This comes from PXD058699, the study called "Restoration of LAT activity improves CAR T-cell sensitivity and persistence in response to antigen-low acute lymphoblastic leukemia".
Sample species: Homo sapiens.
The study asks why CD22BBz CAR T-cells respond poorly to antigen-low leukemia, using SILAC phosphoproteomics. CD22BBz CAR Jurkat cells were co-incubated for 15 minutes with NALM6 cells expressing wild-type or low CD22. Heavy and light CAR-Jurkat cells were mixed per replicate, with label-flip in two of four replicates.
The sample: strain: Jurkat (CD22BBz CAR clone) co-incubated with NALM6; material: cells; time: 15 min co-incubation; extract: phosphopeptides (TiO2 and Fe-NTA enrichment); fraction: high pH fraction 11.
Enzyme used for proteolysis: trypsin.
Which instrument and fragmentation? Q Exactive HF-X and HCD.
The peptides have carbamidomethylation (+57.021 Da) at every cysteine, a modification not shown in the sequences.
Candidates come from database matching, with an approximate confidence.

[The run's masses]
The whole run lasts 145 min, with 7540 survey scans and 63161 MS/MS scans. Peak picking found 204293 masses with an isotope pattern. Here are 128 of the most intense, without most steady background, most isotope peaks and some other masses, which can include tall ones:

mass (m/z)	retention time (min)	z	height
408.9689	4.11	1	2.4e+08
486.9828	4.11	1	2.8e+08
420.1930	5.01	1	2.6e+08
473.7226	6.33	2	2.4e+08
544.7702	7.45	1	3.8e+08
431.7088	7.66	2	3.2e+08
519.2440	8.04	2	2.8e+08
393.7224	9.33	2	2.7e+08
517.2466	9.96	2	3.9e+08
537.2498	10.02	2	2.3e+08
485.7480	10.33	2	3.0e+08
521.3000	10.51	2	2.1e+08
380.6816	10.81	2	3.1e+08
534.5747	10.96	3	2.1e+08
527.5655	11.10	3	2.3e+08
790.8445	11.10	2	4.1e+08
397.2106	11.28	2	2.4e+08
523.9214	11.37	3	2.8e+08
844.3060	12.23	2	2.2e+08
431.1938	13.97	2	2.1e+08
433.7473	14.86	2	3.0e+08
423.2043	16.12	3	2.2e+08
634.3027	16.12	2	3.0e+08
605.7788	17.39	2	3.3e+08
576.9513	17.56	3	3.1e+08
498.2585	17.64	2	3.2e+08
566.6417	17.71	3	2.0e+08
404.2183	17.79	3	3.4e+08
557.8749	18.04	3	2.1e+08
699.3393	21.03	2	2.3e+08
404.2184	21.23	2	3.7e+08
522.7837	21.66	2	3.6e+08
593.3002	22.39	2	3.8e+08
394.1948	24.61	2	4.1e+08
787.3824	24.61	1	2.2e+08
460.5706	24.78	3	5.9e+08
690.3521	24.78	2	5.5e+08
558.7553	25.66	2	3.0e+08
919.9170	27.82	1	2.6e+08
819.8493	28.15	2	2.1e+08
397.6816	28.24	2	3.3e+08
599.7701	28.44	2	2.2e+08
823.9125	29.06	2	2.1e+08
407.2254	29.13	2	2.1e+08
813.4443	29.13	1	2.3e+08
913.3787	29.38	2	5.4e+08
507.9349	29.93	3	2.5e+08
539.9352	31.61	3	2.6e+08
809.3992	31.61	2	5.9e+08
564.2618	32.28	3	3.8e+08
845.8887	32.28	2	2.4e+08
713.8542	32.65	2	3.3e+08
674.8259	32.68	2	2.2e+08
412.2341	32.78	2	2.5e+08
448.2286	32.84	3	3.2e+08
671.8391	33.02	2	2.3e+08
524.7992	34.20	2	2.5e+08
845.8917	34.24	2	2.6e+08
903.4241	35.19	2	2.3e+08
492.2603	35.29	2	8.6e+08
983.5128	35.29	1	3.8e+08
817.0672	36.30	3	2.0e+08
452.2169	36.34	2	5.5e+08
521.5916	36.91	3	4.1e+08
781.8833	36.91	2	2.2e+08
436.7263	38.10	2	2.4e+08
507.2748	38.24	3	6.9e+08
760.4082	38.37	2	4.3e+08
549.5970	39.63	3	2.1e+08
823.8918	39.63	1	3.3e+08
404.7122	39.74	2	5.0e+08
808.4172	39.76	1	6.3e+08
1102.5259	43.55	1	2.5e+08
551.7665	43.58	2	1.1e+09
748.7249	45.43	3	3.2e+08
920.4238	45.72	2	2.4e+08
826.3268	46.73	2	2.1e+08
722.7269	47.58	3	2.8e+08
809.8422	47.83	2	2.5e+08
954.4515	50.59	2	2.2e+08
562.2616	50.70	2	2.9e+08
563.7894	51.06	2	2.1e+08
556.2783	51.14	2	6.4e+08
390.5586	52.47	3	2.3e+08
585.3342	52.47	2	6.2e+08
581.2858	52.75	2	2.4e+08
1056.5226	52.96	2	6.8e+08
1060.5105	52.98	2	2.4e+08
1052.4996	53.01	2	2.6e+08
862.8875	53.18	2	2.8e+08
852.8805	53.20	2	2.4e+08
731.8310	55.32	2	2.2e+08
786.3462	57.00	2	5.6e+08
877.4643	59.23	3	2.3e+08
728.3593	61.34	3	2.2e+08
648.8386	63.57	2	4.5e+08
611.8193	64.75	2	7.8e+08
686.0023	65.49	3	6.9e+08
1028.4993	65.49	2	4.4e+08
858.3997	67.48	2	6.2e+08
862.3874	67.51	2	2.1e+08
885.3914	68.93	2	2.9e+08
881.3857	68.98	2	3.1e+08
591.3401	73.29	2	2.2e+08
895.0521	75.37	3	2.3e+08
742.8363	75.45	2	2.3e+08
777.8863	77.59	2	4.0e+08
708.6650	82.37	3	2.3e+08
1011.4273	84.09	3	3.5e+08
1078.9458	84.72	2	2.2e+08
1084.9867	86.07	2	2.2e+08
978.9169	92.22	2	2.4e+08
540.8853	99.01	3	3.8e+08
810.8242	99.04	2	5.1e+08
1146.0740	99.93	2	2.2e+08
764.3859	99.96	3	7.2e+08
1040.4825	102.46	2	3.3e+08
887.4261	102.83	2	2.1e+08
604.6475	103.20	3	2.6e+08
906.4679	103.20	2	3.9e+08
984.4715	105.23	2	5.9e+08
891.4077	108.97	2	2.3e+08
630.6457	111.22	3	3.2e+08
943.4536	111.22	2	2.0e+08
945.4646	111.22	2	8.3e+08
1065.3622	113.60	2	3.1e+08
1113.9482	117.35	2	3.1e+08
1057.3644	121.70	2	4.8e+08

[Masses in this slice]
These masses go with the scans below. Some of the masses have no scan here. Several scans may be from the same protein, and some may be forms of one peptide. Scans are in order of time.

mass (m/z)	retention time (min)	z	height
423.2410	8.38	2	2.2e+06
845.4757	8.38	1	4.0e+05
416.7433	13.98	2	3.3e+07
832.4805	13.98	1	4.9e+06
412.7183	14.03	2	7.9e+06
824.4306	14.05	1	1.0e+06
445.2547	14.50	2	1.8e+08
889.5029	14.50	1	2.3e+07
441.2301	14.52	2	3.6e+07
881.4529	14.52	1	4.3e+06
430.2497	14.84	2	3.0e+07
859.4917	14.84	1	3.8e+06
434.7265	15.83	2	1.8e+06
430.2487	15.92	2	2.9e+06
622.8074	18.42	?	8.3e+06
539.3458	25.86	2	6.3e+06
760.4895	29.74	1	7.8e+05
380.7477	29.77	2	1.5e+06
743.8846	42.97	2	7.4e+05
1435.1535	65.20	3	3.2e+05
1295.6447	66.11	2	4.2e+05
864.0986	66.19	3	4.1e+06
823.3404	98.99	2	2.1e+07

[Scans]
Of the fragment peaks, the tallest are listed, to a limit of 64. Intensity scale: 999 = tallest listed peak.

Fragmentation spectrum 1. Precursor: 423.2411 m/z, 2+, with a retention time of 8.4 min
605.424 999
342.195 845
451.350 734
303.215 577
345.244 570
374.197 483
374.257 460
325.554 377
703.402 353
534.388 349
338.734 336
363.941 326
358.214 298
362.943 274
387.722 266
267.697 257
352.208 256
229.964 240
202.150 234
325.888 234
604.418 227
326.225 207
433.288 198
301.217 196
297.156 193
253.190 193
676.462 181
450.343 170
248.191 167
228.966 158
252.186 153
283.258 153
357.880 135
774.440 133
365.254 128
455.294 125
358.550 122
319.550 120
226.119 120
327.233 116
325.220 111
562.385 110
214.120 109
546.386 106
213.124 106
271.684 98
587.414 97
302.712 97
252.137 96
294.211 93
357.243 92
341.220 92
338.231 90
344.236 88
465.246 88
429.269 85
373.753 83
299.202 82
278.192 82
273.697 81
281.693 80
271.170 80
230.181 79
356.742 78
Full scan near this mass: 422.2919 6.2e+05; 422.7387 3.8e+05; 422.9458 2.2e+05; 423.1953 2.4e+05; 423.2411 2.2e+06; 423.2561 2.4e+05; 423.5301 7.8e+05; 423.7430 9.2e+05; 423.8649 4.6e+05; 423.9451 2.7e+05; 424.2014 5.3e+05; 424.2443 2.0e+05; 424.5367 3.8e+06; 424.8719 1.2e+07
Proposed peptide: AAAT[Phospho]PAK[Label:2H(4)]K[Label:2H(4)] (confidence 99%)
From: Nucleolin (NCL, P19338)
Labelled peaks:
605.424 999 = y6-H3PO4
342.195 845 = n/a
451.350 734 = y4
303.215 577 = y6-H3PO4++
345.244 570 = n/a
374.197 483 = n/a
374.257 460 = prec-H3PO4++
325.554 377 = n/a
703.402 353 = y6
534.388 349 = y5-H3PO4
338.734 336 = y7-H3PO4++
363.941 326 = n/a
358.214 298 = n/a
362.943 274 = n/a
387.722 266 = y7++
267.697 257 = y5-H3PO4++
352.208 256 = y6++
229.964 240 = n/a
202.150 234 = n/a
325.888 234 = n/a
604.418 227 = n/a
326.225 207 = n/a
433.288 198 = n/a
301.217 196 = internal PAK[Label:2H(4)]
297.156 193 = b4-H3PO4
253.190 193 = n/a
676.462 181 = y7-H3PO4
450.343 170 = n/a
248.191 167 = n/a
228.966 158 = n/a
252.186 153 = n/a
283.258 153 = y2
357.880 135 = n/a
774.440 133 = y7
365.254 128 = n/a
455.294 125 = n/a
358.550 122 = n/a
319.550 120 = n/a
226.119 120 = n/a
327.233 116 = n/a
325.220 111 = n/a
562.385 110 = n/a
214.120 109 = b3
546.386 106 = n/a
213.124 106 = n/a
271.684 98 = n/a
587.414 97 = n/a
302.712 97 = n/a
252.137 96 = n/a
294.211 93 = n/a
357.243 92 = n/a
341.220 92 = n/a
338.231 90 = n/a
344.236 88 = n/a
465.246 88 = b6-H3PO4
429.269 85 = n/a
373.753 83 = n/a
299.202 82 = n/a
278.192 82 = n/a
273.697 81 = n/a
281.693 80 = n/a
271.170 80 = n/a
230.181 79 = n/a
356.742 78 = n/a

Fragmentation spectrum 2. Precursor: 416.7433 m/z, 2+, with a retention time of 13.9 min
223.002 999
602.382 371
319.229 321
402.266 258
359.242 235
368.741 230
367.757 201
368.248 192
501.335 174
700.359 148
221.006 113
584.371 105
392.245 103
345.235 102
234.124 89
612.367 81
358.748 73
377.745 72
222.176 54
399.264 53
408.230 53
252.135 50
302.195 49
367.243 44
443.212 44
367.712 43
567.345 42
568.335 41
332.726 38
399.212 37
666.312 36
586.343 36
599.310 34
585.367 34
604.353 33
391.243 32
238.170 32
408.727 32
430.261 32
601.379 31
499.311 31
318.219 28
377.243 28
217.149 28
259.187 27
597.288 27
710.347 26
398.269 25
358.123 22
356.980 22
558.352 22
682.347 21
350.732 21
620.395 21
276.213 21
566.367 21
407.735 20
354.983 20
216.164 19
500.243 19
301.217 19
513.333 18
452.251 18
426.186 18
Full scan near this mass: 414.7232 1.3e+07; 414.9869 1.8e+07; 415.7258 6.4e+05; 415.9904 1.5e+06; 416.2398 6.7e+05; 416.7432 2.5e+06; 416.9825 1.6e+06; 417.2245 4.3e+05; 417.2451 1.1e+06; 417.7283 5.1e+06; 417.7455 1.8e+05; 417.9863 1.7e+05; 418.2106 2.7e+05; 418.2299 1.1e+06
Proposed peptide: K[Label:2H(4)]TVT[Phospho]PAK[Label:2H(4)] (confidence 99%)
From: Nucleolin (NCL, P19338)
Labelled peaks:
223.002 999 = n/a
602.382 371 = y6-H3PO4
319.229 321 = y3
402.266 258 = y4-H3PO4
359.242 235 = n/a
368.741 230 = n/a
367.757 201 = prec-H3PO4++
368.248 192 = n/a
501.335 174 = y5-H3PO4
700.359 148 = y6
221.006 113 = n/a
584.371 105 = b6-H3PO4
392.245 103 = n/a
345.235 102 = n/a
234.124 89 = n/a
612.367 81 = n/a
358.748 73 = n/a
377.745 72 = n/a
222.176 54 = y2
399.264 53 = n/a
408.230 53 = prec-NH3++
252.135 50 = n/a
302.195 49 = n/a
367.243 44 = n/a
443.212 44 = n/a
367.712 43 = n/a
567.345 42 = n/a
568.335 41 = n/a
332.726 38 = n/a
399.212 37 = n/a
666.312 36 = n/a
586.343 36 = n/a
599.310 34 = y5
585.367 34 = n/a
604.353 33 = n/a
391.243 32 = n/a
238.170 32 = n/a
408.727 32 = n/a
430.261 32 = n/a
601.379 31 = n/a
499.311 31 = n/a
318.219 28 = n/a
377.243 28 = n/a
217.149 28 = b2-NH3
259.187 27 = n/a
597.288 27 = n/a
710.347 26 = n/a
398.269 25 = n/a
358.123 22 = n/a
356.980 22 = n/a
558.352 22 = n/a
682.347 21 = b6
350.732 21 = n/a
620.395 21 = n/a
276.213 21 = n/a
566.367 21 = n/a
407.735 20 = prec-H2O++
354.983 20 = n/a
216.164 19 = b2-H2O
500.243 19 = y4
301.217 19 = y3-H2O
513.333 18 = b5-H3PO4
452.251 18 = n/a
426.186 18 = n/a

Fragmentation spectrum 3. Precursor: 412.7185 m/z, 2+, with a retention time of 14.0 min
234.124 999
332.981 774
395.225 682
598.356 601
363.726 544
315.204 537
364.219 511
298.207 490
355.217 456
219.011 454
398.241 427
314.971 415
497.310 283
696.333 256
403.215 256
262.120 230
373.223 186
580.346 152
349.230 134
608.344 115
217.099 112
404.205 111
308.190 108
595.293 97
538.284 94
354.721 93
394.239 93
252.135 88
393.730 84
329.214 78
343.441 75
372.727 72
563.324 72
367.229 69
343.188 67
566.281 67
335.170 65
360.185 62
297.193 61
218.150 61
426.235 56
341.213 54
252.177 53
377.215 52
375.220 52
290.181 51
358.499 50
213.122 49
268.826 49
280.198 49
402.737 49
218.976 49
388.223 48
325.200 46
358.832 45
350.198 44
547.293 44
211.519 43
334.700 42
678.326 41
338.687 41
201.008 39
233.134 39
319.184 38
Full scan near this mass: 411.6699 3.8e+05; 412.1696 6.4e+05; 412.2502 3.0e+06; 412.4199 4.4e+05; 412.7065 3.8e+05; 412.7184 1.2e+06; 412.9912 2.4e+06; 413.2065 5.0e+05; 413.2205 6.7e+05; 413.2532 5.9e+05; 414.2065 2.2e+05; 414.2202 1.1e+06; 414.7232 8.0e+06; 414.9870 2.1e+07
Proposed peptide: KTVT[Phospho]PAK (confidence 99%)
From: Nucleolin (NCL, P19338)
Labelled peaks:
234.124 999 = n/a
332.981 774 = n/a
395.225 682 = n/a
598.356 601 = y6-H3PO4
363.726 544 = prec-H3PO4++
315.204 537 = y3
364.219 511 = n/a
298.207 490 = n/a
355.217 456 = n/a
219.011 454 = n/a
398.241 427 = y4-H3PO4
314.971 415 = n/a
497.310 283 = y5-H3PO4
696.333 256 = y6
403.215 256 = n/a
262.120 230 = n/a
373.223 186 = n/a
580.346 152 = b6-H3PO4
349.230 134 = n/a
608.344 115 = n/a
217.099 112 = n/a
404.205 111 = prec-NH3++
308.190 108 = n/a
595.293 97 = y5
538.284 94 = n/a
354.721 93 = n/a
394.239 93 = n/a
252.135 88 = n/a
393.730 84 = n/a
329.214 78 = b3
343.441 75 = n/a
372.727 72 = n/a
563.324 72 = n/a
367.229 69 = n/a
343.188 67 = n/a
566.281 67 = n/a
335.170 65 = n/a
360.185 62 = n/a
297.193 61 = y3-H2O
218.150 61 = y2
426.235 56 = n/a
341.213 54 = n/a
252.177 53 = n/a
377.215 52 = n/a
375.220 52 = n/a
290.181 51 = n/a
358.499 50 = n/a
213.122 49 = b2-NH3
268.826 49 = n/a
280.198 49 = n/a
402.737 49 = n/a
218.976 49 = n/a
388.223 48 = n/a
325.200 46 = n/a
358.832 45 = n/a
350.198 44 = n/a
547.293 44 = n/a
211.519 43 = n/a
334.700 42 = n/a
678.326 41 = b6
338.687 41 = n/a
201.008 39 = n/a
233.134 39 = n/a
319.184 38 = n/a

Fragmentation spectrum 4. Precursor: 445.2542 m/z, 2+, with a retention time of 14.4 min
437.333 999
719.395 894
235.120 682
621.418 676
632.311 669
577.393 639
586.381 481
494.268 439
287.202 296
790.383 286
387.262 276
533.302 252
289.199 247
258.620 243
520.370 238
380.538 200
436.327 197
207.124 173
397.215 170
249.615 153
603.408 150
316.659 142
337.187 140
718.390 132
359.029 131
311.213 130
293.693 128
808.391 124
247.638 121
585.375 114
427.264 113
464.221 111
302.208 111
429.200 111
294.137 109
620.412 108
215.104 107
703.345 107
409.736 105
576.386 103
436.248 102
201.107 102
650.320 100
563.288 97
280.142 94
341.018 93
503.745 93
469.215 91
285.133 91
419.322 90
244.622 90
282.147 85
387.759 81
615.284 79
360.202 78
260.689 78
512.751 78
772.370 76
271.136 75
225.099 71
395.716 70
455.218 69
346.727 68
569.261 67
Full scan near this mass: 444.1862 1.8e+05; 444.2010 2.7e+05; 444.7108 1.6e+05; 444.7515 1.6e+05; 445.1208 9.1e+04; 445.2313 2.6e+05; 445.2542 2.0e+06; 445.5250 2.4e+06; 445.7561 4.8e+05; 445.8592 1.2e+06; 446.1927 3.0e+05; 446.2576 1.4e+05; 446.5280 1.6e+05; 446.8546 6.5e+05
Proposed peptide: AVTT[Phospho]PGK[Label:2H(4)]K[Label:2H(4)] (confidence 98%)
From: Nucleolin (NCL, P19338)
Labelled peaks:
437.333 999 = y4
719.395 894 = y6
235.120 682 = n/a
621.418 676 = y6-H3PO4
632.311 669 = n/a
577.393 639 = n/a
586.381 481 = n/a
494.268 439 = n/a
287.202 296 = internal PGK[Label:2H(4)]
790.383 286 = n/a
387.262 276 = n/a
533.302 252 = n/a
289.199 247 = n/a
258.620 243 = n/a
520.370 238 = y5-H3PO4
380.538 200 = n/a
436.327 197 = n/a
207.124 173 = n/a
397.215 170 = n/a
249.615 153 = n/a
603.408 150 = n/a
316.659 142 = n/a
337.187 140 = n/a
718.390 132 = n/a
359.029 131 = n/a
311.213 130 = y6-H3PO4++
293.693 128 = n/a
808.391 124 = n/a
247.638 121 = n/a
585.375 114 = n/a
427.264 113 = n/a
464.221 111 = n/a
302.208 111 = n/a
429.200 111 = n/a
294.137 109 = n/a
620.412 108 = n/a
215.104 107 = n/a
703.345 107 = n/a
409.736 105 = y7++
576.386 103 = n/a
436.248 102 = prec-H2O++
201.107 102 = n/a
650.320 100 = n/a
563.288 97 = n/a
280.142 94 = n/a
341.018 93 = n/a
503.745 93 = n/a
469.215 91 = n/a
285.133 91 = n/a
419.322 90 = y4-H2O
244.622 90 = n/a
282.147 85 = n/a
387.759 81 = n/a
615.284 79 = n/a
360.202 78 = y6++
260.689 78 = y5-H3PO4++
512.751 78 = n/a
772.370 76 = n/a
271.136 75 = n/a
225.099 71 = n/a
395.716 70 = n/a
455.218 69 = n/a
346.727 68 = n/a
569.261 67 = n/a

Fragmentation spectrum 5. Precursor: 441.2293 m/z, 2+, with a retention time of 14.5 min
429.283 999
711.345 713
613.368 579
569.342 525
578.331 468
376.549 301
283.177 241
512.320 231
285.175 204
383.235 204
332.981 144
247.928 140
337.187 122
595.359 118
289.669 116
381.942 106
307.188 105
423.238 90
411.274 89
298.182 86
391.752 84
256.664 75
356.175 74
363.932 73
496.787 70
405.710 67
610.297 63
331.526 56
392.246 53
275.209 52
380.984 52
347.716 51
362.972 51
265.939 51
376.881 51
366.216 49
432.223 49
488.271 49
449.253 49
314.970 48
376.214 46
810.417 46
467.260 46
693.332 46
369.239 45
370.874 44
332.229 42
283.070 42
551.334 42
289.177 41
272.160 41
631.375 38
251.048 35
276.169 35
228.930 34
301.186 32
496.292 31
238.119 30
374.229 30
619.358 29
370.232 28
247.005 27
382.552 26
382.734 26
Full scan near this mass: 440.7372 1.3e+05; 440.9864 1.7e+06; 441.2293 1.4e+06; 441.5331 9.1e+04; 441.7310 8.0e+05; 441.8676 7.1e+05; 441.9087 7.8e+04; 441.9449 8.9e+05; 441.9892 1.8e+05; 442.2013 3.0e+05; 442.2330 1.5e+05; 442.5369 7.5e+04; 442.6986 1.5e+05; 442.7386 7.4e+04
Relative to scan 4, the neutral mass is about 8.05 Da lighter. Shifted by that mass, divided by the ion's charge: scan 4's y4 to 429.283, y6 to 711.345, y6++ to 356.175, y7++ to 405.710.
Proposed peptide: AVTT[Phospho]PGKK (confidence 99%)
From: Nucleolin (NCL, P19338)
Labelled peaks:
429.283 999 = y4
711.345 713 = y6
613.368 579 = y6-H3PO4
569.342 525 = n/a
578.331 468 = n/a
376.549 301 = n/a
283.177 241 = internal PGK
512.320 231 = y5-H3PO4
285.175 204 = n/a
383.235 204 = n/a
332.981 144 = n/a
247.928 140 = n/a
337.187 122 = n/a
595.359 118 = n/a
289.669 116 = n/a
381.942 106 = n/a
307.188 105 = y6-H3PO4++
423.238 90 = n/a
411.274 89 = y4-H2O
298.182 86 = n/a
391.752 84 = n/a
256.664 75 = y5-H3PO4++
356.175 74 = y6++
363.932 73 = n/a
496.787 70 = n/a
405.710 67 = y7++
610.297 63 = y5
331.526 56 = n/a
392.246 53 = n/a
275.209 52 = y2
380.984 52 = n/a
347.716 51 = n/a
362.972 51 = n/a
265.939 51 = n/a
376.881 51 = n/a
366.216 49 = n/a
432.223 49 = prec-H2O++
488.271 49 = n/a
449.253 49 = n/a
314.970 48 = n/a
376.214 46 = n/a
810.417 46 = y7
467.260 46 = n/a
693.332 46 = y6-H2O
369.239 45 = n/a
370.874 44 = n/a
332.229 42 = y3
283.070 42 = internal TT[Phospho]
551.334 42 = n/a
289.177 41 = n/a
272.160 41 = b3
631.375 38 = n/a
251.048 35 = n/a
276.169 35 = n/a
228.930 34 = n/a
301.186 32 = n/a
496.292 31 = n/a
238.119 30 = n/a
374.229 30 = n/a
619.358 29 = n/a
370.232 28 = n/a
247.005 27 = n/a
382.552 26 = n/a
382.734 26 = n/a

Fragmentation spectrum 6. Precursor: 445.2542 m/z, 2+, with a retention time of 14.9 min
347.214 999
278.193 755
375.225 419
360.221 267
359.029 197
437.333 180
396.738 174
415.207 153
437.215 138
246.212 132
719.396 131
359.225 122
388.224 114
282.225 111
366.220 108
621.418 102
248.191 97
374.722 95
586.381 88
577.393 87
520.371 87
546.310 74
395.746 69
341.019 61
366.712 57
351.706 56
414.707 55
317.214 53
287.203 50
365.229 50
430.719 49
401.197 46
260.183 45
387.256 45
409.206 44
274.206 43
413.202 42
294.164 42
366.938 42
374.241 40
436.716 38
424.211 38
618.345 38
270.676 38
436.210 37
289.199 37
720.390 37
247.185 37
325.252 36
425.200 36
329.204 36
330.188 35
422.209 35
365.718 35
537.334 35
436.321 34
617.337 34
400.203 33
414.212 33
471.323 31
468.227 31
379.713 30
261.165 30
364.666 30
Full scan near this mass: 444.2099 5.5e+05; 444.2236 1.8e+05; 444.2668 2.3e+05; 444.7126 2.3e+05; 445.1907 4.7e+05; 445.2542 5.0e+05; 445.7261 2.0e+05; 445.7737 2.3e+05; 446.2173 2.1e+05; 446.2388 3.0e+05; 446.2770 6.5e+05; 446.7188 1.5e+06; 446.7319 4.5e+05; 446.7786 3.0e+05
Compared with scan 5, this peptide measures about 8.05 Da heavier. Shifted by that mass: scan 5's y4 to 437.333, y5 to 618.345, y6 to 719.396.
Proposed peptide: AVTT[Phospho]PGK[Label:2H(4)]K[Label:2H(4)] (confidence 55%)
From: Nucleolin (NCL, P19338), if the peptide is right
Labelled peaks:
347.214 999 = n/a
278.193 755 = n/a
375.225 419 = n/a
360.221 267 = n/a
359.029 197 = n/a
437.333 180 = y4
396.738 174 = n/a
415.207 153 = n/a
437.215 138 = n/a
246.212 132 = n/a
719.396 131 = y6
359.225 122 = n/a
388.224 114 = n/a
282.225 111 = n/a
366.220 108 = n/a
621.418 102 = y6-H3PO4
248.191 97 = n/a
374.722 95 = n/a
586.381 88 = n/a
577.393 87 = n/a
520.371 87 = y5-H3PO4
546.310 74 = n/a
395.746 69 = n/a
341.019 61 = n/a
366.712 57 = n/a
351.706 56 = n/a
414.707 55 = n/a
317.214 53 = n/a
287.203 50 = n/a
365.229 50 = n/a
430.719 49 = n/a
401.197 46 = n/a
260.183 45 = n/a
387.256 45 = n/a
409.206 44 = n/a
274.206 43 = n/a
413.202 42 = n/a
294.164 42 = n/a
366.938 42 = n/a
374.241 40 = n/a
436.716 38 = n/a
424.211 38 = n/a
618.345 38 = y5
270.676 38 = n/a
436.210 37 = n/a
289.199 37 = n/a
720.390 37 = n/a
247.185 37 = n/a
325.252 36 = n/a
425.200 36 = n/a
329.204 36 = n/a
330.188 35 = n/a
422.209 35 = n/a
365.718 35 = n/a
537.334 35 = n/a
436.321 34 = n/a
617.337 34 = n/a
400.203 33 = n/a
414.212 33 = n/a
471.323 31 = n/a
468.227 31 = n/a
379.713 30 = n/a
261.165 30 = n/a
364.666 30 = n/a

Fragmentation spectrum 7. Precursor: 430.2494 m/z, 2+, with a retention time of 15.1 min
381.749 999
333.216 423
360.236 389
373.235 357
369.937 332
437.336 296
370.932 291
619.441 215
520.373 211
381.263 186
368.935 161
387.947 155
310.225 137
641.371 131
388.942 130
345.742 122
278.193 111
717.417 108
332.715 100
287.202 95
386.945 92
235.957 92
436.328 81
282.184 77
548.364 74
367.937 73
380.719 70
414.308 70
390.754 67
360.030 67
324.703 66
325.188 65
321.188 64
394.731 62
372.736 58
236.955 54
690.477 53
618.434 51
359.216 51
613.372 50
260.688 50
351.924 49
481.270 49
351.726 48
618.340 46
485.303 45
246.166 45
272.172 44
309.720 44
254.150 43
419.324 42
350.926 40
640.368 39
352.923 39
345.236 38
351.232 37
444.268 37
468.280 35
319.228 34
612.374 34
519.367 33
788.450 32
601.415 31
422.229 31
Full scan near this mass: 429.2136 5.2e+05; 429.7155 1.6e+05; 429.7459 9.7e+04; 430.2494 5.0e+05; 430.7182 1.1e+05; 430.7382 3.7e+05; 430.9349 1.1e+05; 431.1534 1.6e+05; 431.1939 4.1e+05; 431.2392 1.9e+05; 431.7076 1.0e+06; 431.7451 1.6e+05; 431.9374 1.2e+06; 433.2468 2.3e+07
Proposed peptide: AAVT[Phospho]PGK[Label:2H(4)]K[Label:2H(4)] (confidence 99%)
From: Nucleolin (NCL, P19338)
Labelled peaks:
381.749 999 = n/a
333.216 423 = n/a
360.236 389 = n/a
373.235 357 = n/a
369.937 332 = n/a
437.336 296 = y4
370.932 291 = n/a
619.441 215 = y6-H3PO4
520.373 211 = y5-H3PO4
381.263 186 = prec-H3PO4++
368.935 161 = n/a
387.947 155 = n/a
310.225 137 = y6-H3PO4++
641.371 131 = n/a
388.942 130 = n/a
345.742 122 = y7-H3PO4++
278.193 111 = n/a
717.417 108 = y6
332.715 100 = n/a
287.202 95 = internal PGK[Label:2H(4)]
386.945 92 = n/a
235.957 92 = n/a
436.328 81 = n/a
282.184 77 = n/a
548.364 74 = n/a
367.937 73 = n/a
380.719 70 = n/a
414.308 70 = n/a
390.754 67 = n/a
360.030 67 = n/a
324.703 66 = n/a
325.188 65 = b4-H3PO4
321.188 64 = n/a
394.731 62 = y7++
372.736 58 = n/a
236.955 54 = n/a
690.477 53 = y7-H3PO4
618.434 51 = n/a
359.216 51 = y6++
613.372 50 = n/a
260.688 50 = y5-H3PO4++
351.924 49 = n/a
481.270 49 = n/a
351.726 48 = n/a
618.340 46 = y5
485.303 45 = n/a
246.166 45 = n/a
272.172 44 = n/a
309.720 44 = n/a
254.150 43 = n/a
419.324 42 = y4-H2O
350.926 40 = n/a
640.368 39 = n/a
352.923 39 = n/a
345.236 38 = n/a
351.232 37 = n/a
444.268 37 = n/a
468.280 35 = n/a
319.228 34 = n/a
612.374 34 = n/a
519.367 33 = n/a
788.450 32 = y7
601.415 31 = n/a
422.229 31 = n/a

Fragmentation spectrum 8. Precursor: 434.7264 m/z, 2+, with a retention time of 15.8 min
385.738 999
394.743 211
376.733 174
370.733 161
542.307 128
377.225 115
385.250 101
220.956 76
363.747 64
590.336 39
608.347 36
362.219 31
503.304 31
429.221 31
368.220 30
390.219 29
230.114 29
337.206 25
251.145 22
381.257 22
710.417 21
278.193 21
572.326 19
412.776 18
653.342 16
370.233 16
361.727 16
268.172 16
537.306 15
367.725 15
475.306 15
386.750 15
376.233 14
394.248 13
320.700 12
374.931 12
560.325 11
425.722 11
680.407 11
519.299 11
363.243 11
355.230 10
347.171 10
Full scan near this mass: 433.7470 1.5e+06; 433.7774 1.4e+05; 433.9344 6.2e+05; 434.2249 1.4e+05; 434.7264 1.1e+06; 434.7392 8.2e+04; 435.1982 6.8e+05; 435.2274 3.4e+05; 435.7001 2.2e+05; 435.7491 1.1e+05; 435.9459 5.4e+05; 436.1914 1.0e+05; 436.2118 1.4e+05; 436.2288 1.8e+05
Proposed peptide: R[Label:13C(6)]ASS[Phospho]LSR[Label:13C(6)] (confidence 60%); else R[Label:13C(6)]AS[Phospho]SLSR[Label:13C(6)] (confidence 35%)
From: Pleckstrin homology domain-containing family O member 1 (PLEKHO1, Q53GL0) (or a close relative)
Labelled peaks for the leading candidate:
385.738 999 = prec-H3PO4++
394.743 211 = n/a
376.733 174 = n/a
370.733 161 = n/a
542.307 128 = n/a
377.225 115 = n/a
385.250 101 = n/a
220.956 76 = n/a
363.747 64 = n/a
590.336 39 = b6-H3PO4
608.347 36 = y6-H3PO4
362.219 31 = n/a
503.304 31 = b5-H3PO4
429.221 31 = n/a
368.220 30 = n/a
390.219 29 = b4-H3PO4
230.114 29 = n/a
337.206 25 = n/a
251.145 22 = y2-NH3
381.257 22 = y3
710.417 21 = n/a
278.193 21 = n/a
572.326 19 = n/a
412.776 18 = n/a
653.342 16 = n/a
370.233 16 = n/a
361.727 16 = n/a
268.172 16 = y2
537.306 15 = y5-H3PO4
367.725 15 = n/a
475.306 15 = n/a
386.750 15 = n/a
376.233 14 = n/a
394.248 13 = n/a
320.700 12 = n/a
374.931 12 = n/a
560.325 11 = n/a
425.722 11 = prec-H2O++
680.407 11 = n/a
519.299 11 = n/a
363.243 11 = y3-H2O
355.230 10 = n/a
347.171 10 = n/a

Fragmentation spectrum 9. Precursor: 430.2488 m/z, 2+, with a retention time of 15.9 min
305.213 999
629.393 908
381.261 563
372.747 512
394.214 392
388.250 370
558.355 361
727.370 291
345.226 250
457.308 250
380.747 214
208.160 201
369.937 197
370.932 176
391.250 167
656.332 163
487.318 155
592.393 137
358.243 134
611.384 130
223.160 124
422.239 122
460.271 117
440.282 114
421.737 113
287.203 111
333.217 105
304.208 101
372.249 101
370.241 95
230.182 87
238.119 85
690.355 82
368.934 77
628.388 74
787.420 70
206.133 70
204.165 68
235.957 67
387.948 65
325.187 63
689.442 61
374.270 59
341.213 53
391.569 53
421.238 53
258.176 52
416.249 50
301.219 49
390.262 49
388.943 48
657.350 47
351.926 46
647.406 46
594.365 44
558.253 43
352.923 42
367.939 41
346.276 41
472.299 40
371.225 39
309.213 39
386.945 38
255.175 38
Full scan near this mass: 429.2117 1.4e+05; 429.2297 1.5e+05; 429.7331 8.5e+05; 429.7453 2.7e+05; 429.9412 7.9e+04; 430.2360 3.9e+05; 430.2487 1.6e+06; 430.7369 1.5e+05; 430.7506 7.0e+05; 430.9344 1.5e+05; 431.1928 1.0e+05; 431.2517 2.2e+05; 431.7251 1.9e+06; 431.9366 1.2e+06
Proposed peptide: K[Label:2H(4)]AAVT[Phospho]PGK[Label:2H(4)] (confidence 99%)
From: Nucleolin (NCL, P19338)
Labelled peaks:
305.213 999 = y3
629.393 908 = y7-H3PO4
381.261 563 = prec-H3PO4++
372.747 512 = n/a
394.214 392 = n/a
388.250 370 = y4-H3PO4
558.355 361 = y6-H3PO4
727.370 291 = y7
345.226 250 = n/a
457.308 250 = b5-H3PO4
380.747 214 = n/a
208.160 201 = y2
369.937 197 = n/a
370.932 176 = n/a
391.250 167 = n/a
656.332 163 = y6
487.318 155 = y5-H3PO4
592.393 137 = n/a
358.243 134 = n/a
611.384 130 = b7-H3PO4
223.160 124 = n/a
422.239 122 = prec-NH3++ iso1
460.271 117 = n/a
440.282 114 = n/a
421.737 113 = prec-NH3++
287.203 111 = y3-H2O
333.217 105 = n/a
304.208 101 = n/a
372.249 101 = n/a
370.241 95 = n/a
230.182 87 = n/a
238.119 85 = n/a
690.355 82 = n/a
368.934 77 = n/a
628.388 74 = n/a
787.420 70 = n/a
206.133 70 = n/a
204.165 68 = b2
235.957 67 = n/a
387.948 65 = n/a
325.187 63 = n/a
689.442 61 = n/a
374.270 59 = b4
341.213 53 = n/a
391.569 53 = n/a
421.238 53 = n/a
258.176 52 = b3-NH3
416.249 50 = n/a
301.219 49 = n/a
390.262 49 = n/a
388.943 48 = n/a
657.350 47 = n/a
351.926 46 = n/a
647.406 46 = n/a
594.365 44 = n/a
558.253 43 = n/a
352.923 42 = n/a
367.939 41 = n/a
346.276 41 = a4
472.299 40 = n/a
371.225 39 = n/a
309.213 39 = n/a
386.945 38 = n/a
255.175 38 = n/a

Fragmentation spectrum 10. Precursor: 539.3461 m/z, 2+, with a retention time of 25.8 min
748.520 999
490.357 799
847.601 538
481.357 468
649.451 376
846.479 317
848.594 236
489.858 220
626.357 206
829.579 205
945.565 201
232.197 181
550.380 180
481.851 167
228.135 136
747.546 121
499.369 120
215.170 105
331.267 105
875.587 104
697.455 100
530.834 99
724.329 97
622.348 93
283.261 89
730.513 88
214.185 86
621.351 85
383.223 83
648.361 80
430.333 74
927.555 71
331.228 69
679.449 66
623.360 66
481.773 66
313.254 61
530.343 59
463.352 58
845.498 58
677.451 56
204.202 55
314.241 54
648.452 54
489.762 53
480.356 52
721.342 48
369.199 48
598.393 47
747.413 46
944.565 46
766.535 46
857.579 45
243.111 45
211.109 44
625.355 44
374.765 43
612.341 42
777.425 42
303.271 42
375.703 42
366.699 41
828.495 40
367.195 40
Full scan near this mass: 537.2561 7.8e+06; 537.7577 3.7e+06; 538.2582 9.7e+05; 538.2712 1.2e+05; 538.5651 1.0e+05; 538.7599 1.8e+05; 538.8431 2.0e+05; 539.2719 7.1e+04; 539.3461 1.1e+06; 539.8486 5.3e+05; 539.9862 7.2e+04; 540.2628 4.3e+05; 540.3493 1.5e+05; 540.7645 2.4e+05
Proposed peptide: K[Label:2H(4)]VVVS[Phospho]PTK[Label:2H(4)]K[Label:2H(4)] (confidence 99%)
From: Nucleolin (NCL, P19338)
Labelled peaks:
748.520 999 = y7-H3PO4
490.357 799 = prec-H3PO4++
847.601 538 = y8-H3PO4
481.357 468 = y4
649.451 376 = y6-H3PO4
846.479 317 = y7
848.594 236 = n/a
489.858 220 = n/a
626.357 206 = n/a
829.579 205 = b8-H3PO4
945.565 201 = y8
232.197 181 = b2
550.380 180 = y5-H3PO4
481.851 167 = n/a
228.135 136 = n/a
747.546 121 = n/a
499.369 120 = n/a
215.170 105 = b2-NH3
331.267 105 = b3
875.587 104 = n/a
697.455 100 = b7-H3PO4
530.834 99 = prec-NH3++
724.329 97 = n/a
622.348 93 = n/a
283.261 89 = y2
730.513 88 = n/a
214.185 86 = b2-H2O
621.351 85 = n/a
383.223 83 = n/a
648.361 80 = y5
430.333 74 = b4
927.555 71 = b8
331.228 69 = internal PTK[Label:2H(4)]
679.449 66 = n/a
623.360 66 = n/a
481.773 66 = n/a
313.254 61 = b3-H2O
530.343 59 = prec-H2O++
463.352 58 = y4-H2O
845.498 58 = n/a
677.451 56 = n/a
204.202 55 = a2
314.241 54 = b3-NH3
648.452 54 = n/a
489.762 53 = n/a
480.356 52 = n/a
721.342 48 = n/a
369.199 48 = n/a
598.393 47 = n/a
747.413 46 = y6
944.565 46 = n/a
766.535 46 = n/a
857.579 45 = n/a
243.111 45 = n/a
211.109 44 = n/a
625.355 44 = n/a
374.765 43 = y7-H3PO4++
612.341 42 = n/a
777.425 42 = b7-H2O
303.271 42 = a3
375.703 42 = n/a
366.699 41 = n/a
828.495 40 = y7-H2O
367.195 40 = n/a

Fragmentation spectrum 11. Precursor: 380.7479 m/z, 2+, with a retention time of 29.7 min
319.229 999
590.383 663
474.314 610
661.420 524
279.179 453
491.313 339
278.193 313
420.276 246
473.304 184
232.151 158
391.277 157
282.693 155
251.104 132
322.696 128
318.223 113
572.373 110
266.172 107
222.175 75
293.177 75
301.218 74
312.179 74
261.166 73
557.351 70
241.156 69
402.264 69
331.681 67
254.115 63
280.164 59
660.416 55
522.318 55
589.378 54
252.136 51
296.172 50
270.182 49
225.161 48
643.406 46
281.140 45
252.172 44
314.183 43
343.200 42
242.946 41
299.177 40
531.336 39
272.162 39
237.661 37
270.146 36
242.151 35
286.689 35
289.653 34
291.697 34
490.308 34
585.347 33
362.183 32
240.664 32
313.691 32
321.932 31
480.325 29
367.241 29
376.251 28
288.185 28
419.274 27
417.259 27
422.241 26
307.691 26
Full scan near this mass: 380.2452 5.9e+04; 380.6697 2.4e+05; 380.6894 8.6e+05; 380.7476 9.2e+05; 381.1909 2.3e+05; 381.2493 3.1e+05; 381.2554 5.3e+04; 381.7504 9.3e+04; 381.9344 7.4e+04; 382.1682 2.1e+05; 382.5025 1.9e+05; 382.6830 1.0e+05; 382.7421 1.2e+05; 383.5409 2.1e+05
Proposed peptide: VAVATPAK[Label:2H(4)] (confidence 99%)
From: Nucleolin (NCL, P19338)
Labelled peaks:
319.229 999 = y3
590.383 663 = y6
474.314 610 = n/a
661.420 524 = y7
279.179 453 = n/a
491.313 339 = y5
278.193 313 = n/a
420.276 246 = y4
473.304 184 = y5-H2O
232.151 158 = n/a
391.277 157 = n/a
282.693 155 = n/a
251.104 132 = n/a
322.696 128 = n/a
318.223 113 = n/a
572.373 110 = y6-H2O
266.172 107 = n/a
222.175 75 = y2
293.177 75 = n/a
301.218 74 = y3-H2O
312.179 74 = n/a
261.166 73 = n/a
557.351 70 = n/a
241.156 69 = n/a
402.264 69 = y4-H2O
331.681 67 = n/a
254.115 63 = n/a
280.164 59 = n/a
660.416 55 = n/a
522.318 55 = n/a
589.378 54 = n/a
252.136 51 = internal ATP-H2O
296.172 50 = n/a
270.182 49 = b3
225.161 48 = n/a
643.406 46 = y7-H2O
281.140 45 = n/a
252.172 44 = b3-H2O
314.183 43 = n/a
343.200 42 = internal AVAT
242.946 41 = n/a
299.177 40 = n/a
531.336 39 = n/a
272.162 39 = internal VAT
237.661 37 = n/a
270.146 36 = internal ATP
242.151 35 = internal AVA
286.689 35 = y6-H2O++
289.653 34 = n/a
291.697 34 = n/a
490.308 34 = n/a
585.347 33 = n/a
362.183 32 = n/a
240.664 32 = n/a
313.691 32 = n/a
321.932 31 = n/a
480.325 29 = n/a
367.241 29 = n/a
376.251 28 = n/a
288.185 28 = n/a
419.274 27 = n/a
417.259 27 = n/a
422.241 26 = n/a
307.691 26 = n/a

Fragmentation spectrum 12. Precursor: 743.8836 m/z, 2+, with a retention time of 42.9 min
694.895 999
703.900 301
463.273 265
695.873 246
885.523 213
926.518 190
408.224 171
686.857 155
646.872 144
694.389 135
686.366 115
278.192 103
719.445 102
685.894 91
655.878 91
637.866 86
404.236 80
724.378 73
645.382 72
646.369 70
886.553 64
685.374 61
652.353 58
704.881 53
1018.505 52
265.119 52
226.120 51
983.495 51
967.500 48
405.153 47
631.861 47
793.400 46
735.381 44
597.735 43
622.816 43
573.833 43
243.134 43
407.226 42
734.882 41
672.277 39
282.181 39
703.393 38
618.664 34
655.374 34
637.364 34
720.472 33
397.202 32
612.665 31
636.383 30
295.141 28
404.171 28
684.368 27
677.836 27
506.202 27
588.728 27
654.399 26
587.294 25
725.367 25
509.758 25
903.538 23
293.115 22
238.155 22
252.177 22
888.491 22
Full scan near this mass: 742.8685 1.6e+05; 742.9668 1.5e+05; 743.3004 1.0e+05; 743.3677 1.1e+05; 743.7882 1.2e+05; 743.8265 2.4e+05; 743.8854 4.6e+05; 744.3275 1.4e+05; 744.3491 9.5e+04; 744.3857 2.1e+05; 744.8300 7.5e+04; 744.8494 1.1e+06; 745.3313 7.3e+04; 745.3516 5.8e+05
Proposed peptide: LELQGPR[Label:13C(6)]GS[Phospho]PNAR[Label:13C(6)] (confidence 35%)
From: Nucleolin (NCL, P19338), if the peptide is right
Labelled peaks:
694.895 999 = prec-H3PO4++
703.900 301 = n/a
463.273 265 = y4
695.873 246 = n/a
885.523 213 = n/a
926.518 190 = b9-H3PO4
408.224 171 = n/a
686.857 155 = n/a
646.872 144 = n/a
694.389 135 = n/a
686.366 115 = n/a
278.192 103 = n/a
719.445 102 = n/a
685.894 91 = n/a
655.878 91 = n/a
637.866 86 = n/a
404.236 80 = n/a
724.378 73 = n/a
645.382 72 = n/a
646.369 70 = n/a
886.553 64 = n/a
685.374 61 = n/a
652.353 58 = n/a
704.881 53 = n/a
1018.505 52 = n/a
265.119 52 = n/a
226.120 51 = n/a
983.495 51 = n/a
967.500 48 = n/a
405.153 47 = n/a
631.861 47 = n/a
793.400 46 = n/a
735.381 44 = prec-NH3++
597.735 43 = n/a
622.816 43 = y11++
573.833 43 = y11-H3PO4++
243.134 43 = b2
407.226 42 = n/a
734.882 41 = prec-H2O++
672.277 39 = n/a
282.181 39 = n/a
703.393 38 = n/a
618.664 34 = n/a
655.374 34 = n/a
637.364 34 = n/a
720.472 33 = n/a
397.202 32 = n/a
612.665 31 = n/a
636.383 30 = n/a
295.141 28 = n/a
404.171 28 = n/a
684.368 27 = n/a
677.836 27 = n/a
506.202 27 = n/a
588.728 27 = n/a
654.399 26 = n/a
587.294 25 = n/a
725.367 25 = n/a
509.758 25 = n/a
903.538 23 = n/a
293.115 22 = n/a
238.155 22 = n/a
252.177 22 = y2
888.491 22 = n/a

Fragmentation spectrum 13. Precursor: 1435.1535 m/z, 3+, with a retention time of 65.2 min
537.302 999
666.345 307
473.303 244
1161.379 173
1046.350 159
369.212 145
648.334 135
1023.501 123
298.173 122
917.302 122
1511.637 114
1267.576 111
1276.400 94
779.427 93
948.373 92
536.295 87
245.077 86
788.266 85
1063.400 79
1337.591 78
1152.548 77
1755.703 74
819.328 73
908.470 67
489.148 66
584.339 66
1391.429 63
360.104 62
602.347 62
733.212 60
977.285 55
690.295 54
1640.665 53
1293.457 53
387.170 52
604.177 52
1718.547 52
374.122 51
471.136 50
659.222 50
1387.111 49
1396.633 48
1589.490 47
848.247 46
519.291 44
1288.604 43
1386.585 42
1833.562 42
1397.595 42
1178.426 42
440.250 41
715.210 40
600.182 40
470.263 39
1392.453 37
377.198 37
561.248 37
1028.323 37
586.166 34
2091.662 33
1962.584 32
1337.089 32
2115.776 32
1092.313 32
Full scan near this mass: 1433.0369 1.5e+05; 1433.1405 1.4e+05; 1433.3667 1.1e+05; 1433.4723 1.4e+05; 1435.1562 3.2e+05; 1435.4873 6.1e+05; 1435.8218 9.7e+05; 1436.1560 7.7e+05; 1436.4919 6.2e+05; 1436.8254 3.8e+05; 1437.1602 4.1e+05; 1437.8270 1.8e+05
Proposed peptide: K[Label:2H(4)]EDS[Phospho]DEEEDDDS[Phospho]EEDEEDDEDEDEDEDEIEPAAM[Oxidation]K[Label:2H(4)] (confidence 99%)
From: Nucleolin (NCL, P19338)
Labelled peaks:
537.302 999 = y5
666.345 307 = y6
473.303 244 = y5-CH4SO
1161.379 173 = b9
1046.350 159 = b8
369.212 145 = y3
648.334 135 = y6-H2O
1023.501 123 = y9
298.173 122 = y2
917.302 122 = b7
1511.637 114 = y13
1267.576 111 = y11
1276.400 94 = b10
779.427 93 = y7
948.373 92 = b8-H3PO4
536.295 87 = n/a
245.077 86 = internal ED
788.266 85 = b6
1063.400 79 = b9-H3PO4
1337.591 78 = n/a
1152.548 77 = y10
1755.703 74 = y15
819.328 73 = b7-H3PO4
908.470 67 = y8
489.148 66 = internal EEDD
584.339 66 = n/a
1391.429 63 = b11
360.104 62 = internal EDD
602.347 62 = y6-CH4SO
733.212 60 = n/a
977.285 55 = n/a
690.295 54 = b6-H3PO4
1640.665 53 = y14
1293.457 53 = b11-H3PO4
387.170 52 = internal PAAM[Oxidation]
604.177 52 = n/a
1718.547 52 = b14-H3PO4
374.122 51 = internal DEE
471.136 50 = n/a
659.222 50 = b5
1387.111 49 = n/a
1396.633 48 = n/a
1589.490 47 = b13-H3PO4
848.247 46 = n/a
519.291 44 = n/a
1288.604 43 = n/a
1386.585 42 = n/a
1833.562 42 = b15-H3PO4
1397.595 42 = n/a
1178.426 42 = b10-H3PO4
440.250 41 = y4
715.210 40 = n/a
600.182 40 = n/a
470.263 39 = n/a
1392.453 37 = n/a
377.198 37 = b3
561.248 37 = b5-H3PO4
1028.323 37 = n/a
586.166 34 = n/a
2091.662 33 = b17-H3PO4
1962.584 32 = b16-H3PO4
1337.089 32 = n/a
2115.776 32 = n/a
1092.313 32 = n/a

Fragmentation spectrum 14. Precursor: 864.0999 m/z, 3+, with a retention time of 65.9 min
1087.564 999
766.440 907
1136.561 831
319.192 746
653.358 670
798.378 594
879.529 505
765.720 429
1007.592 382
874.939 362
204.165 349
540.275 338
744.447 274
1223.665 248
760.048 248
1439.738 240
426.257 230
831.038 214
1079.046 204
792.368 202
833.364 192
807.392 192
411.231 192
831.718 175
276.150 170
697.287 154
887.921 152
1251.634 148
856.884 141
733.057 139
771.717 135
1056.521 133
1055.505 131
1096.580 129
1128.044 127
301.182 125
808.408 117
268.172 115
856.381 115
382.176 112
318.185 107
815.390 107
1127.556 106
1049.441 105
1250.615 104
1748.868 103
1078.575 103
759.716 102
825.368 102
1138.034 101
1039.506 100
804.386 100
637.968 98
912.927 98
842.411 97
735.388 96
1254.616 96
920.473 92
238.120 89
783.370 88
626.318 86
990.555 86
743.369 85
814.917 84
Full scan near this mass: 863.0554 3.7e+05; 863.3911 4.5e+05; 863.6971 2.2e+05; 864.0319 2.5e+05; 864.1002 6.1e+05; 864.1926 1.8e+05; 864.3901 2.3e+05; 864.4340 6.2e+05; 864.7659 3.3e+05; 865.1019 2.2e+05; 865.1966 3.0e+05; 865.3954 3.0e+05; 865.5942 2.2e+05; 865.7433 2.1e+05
Proposed peptide: AK[Label:2H(4)]DPPR[Label:13C(6)]S[Phospho]PPDSESEQLLLETER[Label:13C(6)] (confidence 99%)
From: Pleckstrin homology domain-containing family O member 1 (PLEKHO1, Q53GL0)
Labelled peaks:
1087.564 999 = y19-H3PO4++
766.440 907 = y6
1136.561 831 = y19++
319.192 746 = b3
653.358 670 = y5
798.378 594 = n/a
879.529 505 = y7
765.720 429 = n/a
1007.592 382 = y8
874.939 362 = y15++
204.165 349 = b2
540.275 338 = y4
744.447 274 = b7-H3PO4
1223.665 248 = y10
760.048 248 = n/a
1439.738 240 = y12
426.257 230 = n/a
831.038 214 = n/a
1079.046 204 = n/a
792.368 202 = n/a
833.364 192 = n/a
807.392 192 = b15-H3PO4++
411.231 192 = y3
831.718 175 = n/a
276.150 170 = n/a
697.287 154 = n/a
887.921 152 = n/a
1251.634 148 = n/a
856.884 141 = b15++ iso1
733.057 139 = n/a
771.717 135 = n/a
1056.521 133 = n/a
1055.505 131 = n/a
1096.580 129 = n/a
1128.044 127 = y19-NH3++
301.182 125 = b3-H2O
808.408 117 = n/a
268.172 115 = n/a
856.381 115 = b15++
382.176 112 = n/a
318.185 107 = n/a
815.390 107 = n/a
1127.556 106 = y19-H2O++
1049.441 105 = n/a
1250.615 104 = n/a
1748.868 103 = y15
1078.575 103 = n/a
759.716 102 = n/a
825.368 102 = n/a
1138.034 101 = n/a
1039.506 100 = y17++
804.386 100 = n/a
637.968 98 = n/a
912.927 98 = b16++
842.411 97 = b7
735.388 96 = n/a
1254.616 96 = n/a
920.473 92 = b17-H3PO4++
238.120 89 = n/a
783.370 88 = n/a
626.318 86 = n/a
990.555 86 = y8-NH3
743.369 85 = b14-H3PO4++
814.917 84 = n/a

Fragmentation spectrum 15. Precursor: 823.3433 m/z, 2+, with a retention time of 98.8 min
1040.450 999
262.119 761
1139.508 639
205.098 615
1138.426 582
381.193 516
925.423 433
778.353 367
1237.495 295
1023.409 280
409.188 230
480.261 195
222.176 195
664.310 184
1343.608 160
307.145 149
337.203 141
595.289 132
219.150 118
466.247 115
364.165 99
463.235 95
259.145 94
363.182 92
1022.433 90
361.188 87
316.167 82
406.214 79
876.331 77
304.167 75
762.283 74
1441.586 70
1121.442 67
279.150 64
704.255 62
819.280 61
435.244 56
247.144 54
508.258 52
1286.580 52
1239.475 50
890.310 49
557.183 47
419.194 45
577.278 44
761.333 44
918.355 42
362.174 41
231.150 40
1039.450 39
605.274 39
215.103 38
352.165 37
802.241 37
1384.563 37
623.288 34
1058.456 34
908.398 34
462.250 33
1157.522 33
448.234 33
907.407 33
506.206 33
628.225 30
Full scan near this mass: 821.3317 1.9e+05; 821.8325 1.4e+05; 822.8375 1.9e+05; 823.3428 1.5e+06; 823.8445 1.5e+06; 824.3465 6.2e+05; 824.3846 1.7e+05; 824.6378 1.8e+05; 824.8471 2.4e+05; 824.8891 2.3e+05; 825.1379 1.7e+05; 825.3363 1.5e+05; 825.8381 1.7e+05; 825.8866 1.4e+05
Proposed peptide: GFGFVDFNS[Phospho]EEDAK[Label:2H(4)] (confidence 99%)
From: Nucleolin (NCL, P19338)
Labelled peaks:
1040.450 999 = y9-H3PO4
262.119 761 = b3
1139.508 639 = n/a
205.098 615 = b2
1138.426 582 = y9
381.193 516 = a4
925.423 433 = y8-H3PO4
778.353 367 = y7-H3PO4
1237.495 295 = y10
1023.409 280 = y8
409.188 230 = b4
480.261 195 = a5
222.176 195 = y2
664.310 184 = y6-H3PO4
1343.608 160 = y12-H3PO4
307.145 149 = n/a
337.203 141 = y3
595.289 132 = y5
219.150 118 = internal FV-CO
466.247 115 = y4
364.165 99 = n/a
463.235 95 = n/a
259.145 94 = n/a
363.182 92 = n/a
1022.433 90 = n/a
361.188 87 = n/a
316.167 82 = n/a
406.214 79 = n/a
876.331 77 = y7
304.167 75 = internal GFV
762.283 74 = y6
1441.586 70 = y12
1121.442 67 = n/a
279.150 64 = n/a
704.255 62 = n/a
819.280 61 = n/a
435.244 56 = n/a
247.144 54 = internal FV
508.258 52 = b5
1286.580 52 = y11-H3PO4
1239.475 50 = n/a
890.310 49 = n/a
557.183 47 = n/a
419.194 45 = internal GFVD
577.278 44 = y5-H2O
761.333 44 = n/a
918.355 42 = n/a
362.174 41 = internal FVD
231.150 40 = n/a
1039.450 39 = n/a
605.274 39 = b6-H2O
215.103 38 = internal VD
352.165 37 = internal FGF
802.241 37 = n/a
1384.563 37 = y11
623.288 34 = b6
1058.456 34 = n/a
908.398 34 = n/a
462.250 33 = n/a
1157.522 33 = n/a
448.234 33 = y4-H2O
907.407 33 = n/a
506.206 33 = n/a
628.225 30 = n/a

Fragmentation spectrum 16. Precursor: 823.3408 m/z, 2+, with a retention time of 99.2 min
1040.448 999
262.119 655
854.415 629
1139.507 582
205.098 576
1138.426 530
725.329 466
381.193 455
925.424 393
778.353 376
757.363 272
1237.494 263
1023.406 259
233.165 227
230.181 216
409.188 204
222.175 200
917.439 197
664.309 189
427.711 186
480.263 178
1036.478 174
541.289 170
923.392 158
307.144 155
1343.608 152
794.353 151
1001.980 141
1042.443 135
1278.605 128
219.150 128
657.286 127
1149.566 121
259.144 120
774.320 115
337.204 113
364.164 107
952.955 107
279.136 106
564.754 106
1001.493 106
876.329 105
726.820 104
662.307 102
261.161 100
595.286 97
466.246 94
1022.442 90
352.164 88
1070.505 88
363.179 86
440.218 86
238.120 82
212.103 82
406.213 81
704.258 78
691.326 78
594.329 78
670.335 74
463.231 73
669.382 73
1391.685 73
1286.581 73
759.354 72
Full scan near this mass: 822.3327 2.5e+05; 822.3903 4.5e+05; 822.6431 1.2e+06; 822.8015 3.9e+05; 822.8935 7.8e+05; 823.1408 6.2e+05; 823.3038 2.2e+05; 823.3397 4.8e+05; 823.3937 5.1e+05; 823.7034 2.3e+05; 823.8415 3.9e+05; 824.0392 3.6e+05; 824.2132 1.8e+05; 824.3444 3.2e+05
Same precursor as scan 15 and at about the same time. The peaks in common include scan 15's y2, y3, y4, y5, y7, y8, y9 and y10.
Proposed peptide: GFGFVDFNS[Phospho]EEDAK[Label:2H(4)] (confidence 99%)
From: Nucleolin (NCL, P19338)
Labelled peaks:
1040.448 999 = y9-H3PO4
262.119 655 = b3
854.415 629 = n/a
1139.507 582 = y10-H3PO4
205.098 576 = b2
1138.426 530 = y9
725.329 466 = n/a
381.193 455 = a4
925.424 393 = y8-H3PO4
778.353 376 = y7-H3PO4
757.363 272 = n/a
1237.494 263 = y10
1023.406 259 = y8
233.165 227 = n/a
230.181 216 = n/a
409.188 204 = b4
222.175 200 = y2
917.439 197 = n/a
664.309 189 = y6-H3PO4
427.711 186 = n/a
480.263 178 = n/a
1036.478 174 = n/a
541.289 170 = n/a
923.392 158 = n/a
307.144 155 = n/a
1343.608 152 = y12-H3PO4
794.353 151 = n/a
1001.980 141 = n/a
1042.443 135 = n/a
1278.605 128 = n/a
219.150 128 = n/a
657.286 127 = n/a
1149.566 121 = n/a
259.144 120 = n/a
774.320 115 = n/a
337.204 113 = y3
364.164 107 = n/a
952.955 107 = n/a
279.136 106 = n/a
564.754 106 = n/a
1001.493 106 = n/a
876.329 105 = y7
726.820 104 = n/a
662.307 102 = n/a
261.161 100 = n/a
595.286 97 = y5
466.246 94 = y4
1022.442 90 = n/a
352.164 88 = internal FGF
1070.505 88 = n/a
363.179 86 = n/a
440.218 86 = n/a
238.120 82 = n/a
212.103 82 = n/a
406.213 81 = n/a
704.258 78 = n/a
691.326 78 = n/a
594.329 78 = n/a
670.335 74 = n/a
463.231 73 = n/a
669.382 73 = n/a
1391.685 73 = n/a
1286.581 73 = y11-H3PO4
759.354 72 = n/a

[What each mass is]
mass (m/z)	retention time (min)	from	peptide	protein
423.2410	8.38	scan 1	AAAT[Phospho]PAK[Label:2H(4)]K[Label:2H(4)]	NCL
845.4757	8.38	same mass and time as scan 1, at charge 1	AAAT[Phospho]PAK[Label:2H(4)]K[Label:2H(4)]	NCL
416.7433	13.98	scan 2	K[Label:2H(4)]TVT[Phospho]PAK[Label:2H(4)]	NCL
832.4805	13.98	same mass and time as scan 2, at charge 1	K[Label:2H(4)]TVT[Phospho]PAK[Label:2H(4)]	NCL
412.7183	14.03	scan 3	KTVT[Phospho]PAK	NCL
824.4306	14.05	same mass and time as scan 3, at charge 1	KTVT[Phospho]PAK	NCL
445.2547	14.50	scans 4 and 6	AVTT[Phospho]PGK[Label:2H(4)]K[Label:2H(4)]	NCL
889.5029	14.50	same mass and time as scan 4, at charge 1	AVTT[Phospho]PGK[Label:2H(4)]K[Label:2H(4)]	NCL
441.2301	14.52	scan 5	AVTT[Phospho]PGKK	NCL
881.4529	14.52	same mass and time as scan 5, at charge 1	AVTT[Phospho]PGKK	NCL
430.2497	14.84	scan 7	AAVT[Phospho]PGK[Label:2H(4)]K[Label:2H(4)]	NCL
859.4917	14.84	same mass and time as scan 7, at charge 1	AAVT[Phospho]PGK[Label:2H(4)]K[Label:2H(4)]	NCL
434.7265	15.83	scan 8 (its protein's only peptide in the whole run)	R[Label:13C(6)]ASS[Phospho]LSR[Label:13C(6)] (site uncertain)	PLEKHO1 (or a close relative) (rests on one peptide)
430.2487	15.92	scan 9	K[Label:2H(4)]AAVT[Phospho]PGK[Label:2H(4)]	NCL
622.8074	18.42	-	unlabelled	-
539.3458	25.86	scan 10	K[Label:2H(4)]VVVS[Phospho]PTK[Label:2H(4)]K[Label:2H(4)]	NCL
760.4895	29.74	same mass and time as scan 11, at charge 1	VAVATPAK[Label:2H(4)]	NCL
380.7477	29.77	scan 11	VAVATPAK[Label:2H(4)]	NCL
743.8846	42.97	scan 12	LELQGPR[Label:13C(6)]GS[Phospho]PNAR[Label:13C(6)] (only a guess)	NCL, if the peptide is right
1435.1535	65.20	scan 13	K[Label:2H(4)]EDS[Phospho]DEEEDDDS[Phospho]EEDEEDDEDEDEDEDEIEPAAM[Oxidation]K[Label:2H(4)]	NCL
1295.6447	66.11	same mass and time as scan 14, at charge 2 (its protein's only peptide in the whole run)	AK[Label:2H(4)]DPPR[Label:13C(6)]S[Phospho]PPDSESEQLLLETER[Label:13C(6)]	PLEKHO1 (rests on one peptide)
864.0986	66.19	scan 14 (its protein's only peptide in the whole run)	AK[Label:2H(4)]DPPR[Label:13C(6)]S[Phospho]PPDSESEQLLLETER[Label:13C(6)]	PLEKHO1 (rests on one peptide)
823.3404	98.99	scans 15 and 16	GFGFVDFNS[Phospho]EEDAK[Label:2H(4)]	NCL

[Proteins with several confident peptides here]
- Scans 1, 2, 3, 4, 5, 7, 9, 10, 11, 13, 15 and 16: 9 peptides of Nucleolin (NCL, P19338). These scans cover residues 63-110, 142-176 and 611-624 of its 710 residues. Scans 6 and 12 may belong here too.
- Scans 8 and 14: 2 peptides of Pleckstrin homology domain-containing family O member 1 (PLEKHO1, Q53GL0). These scans cover residues 236-242 and 336-357 of its 409 residues. 1 of the peptides could also come from a close relative.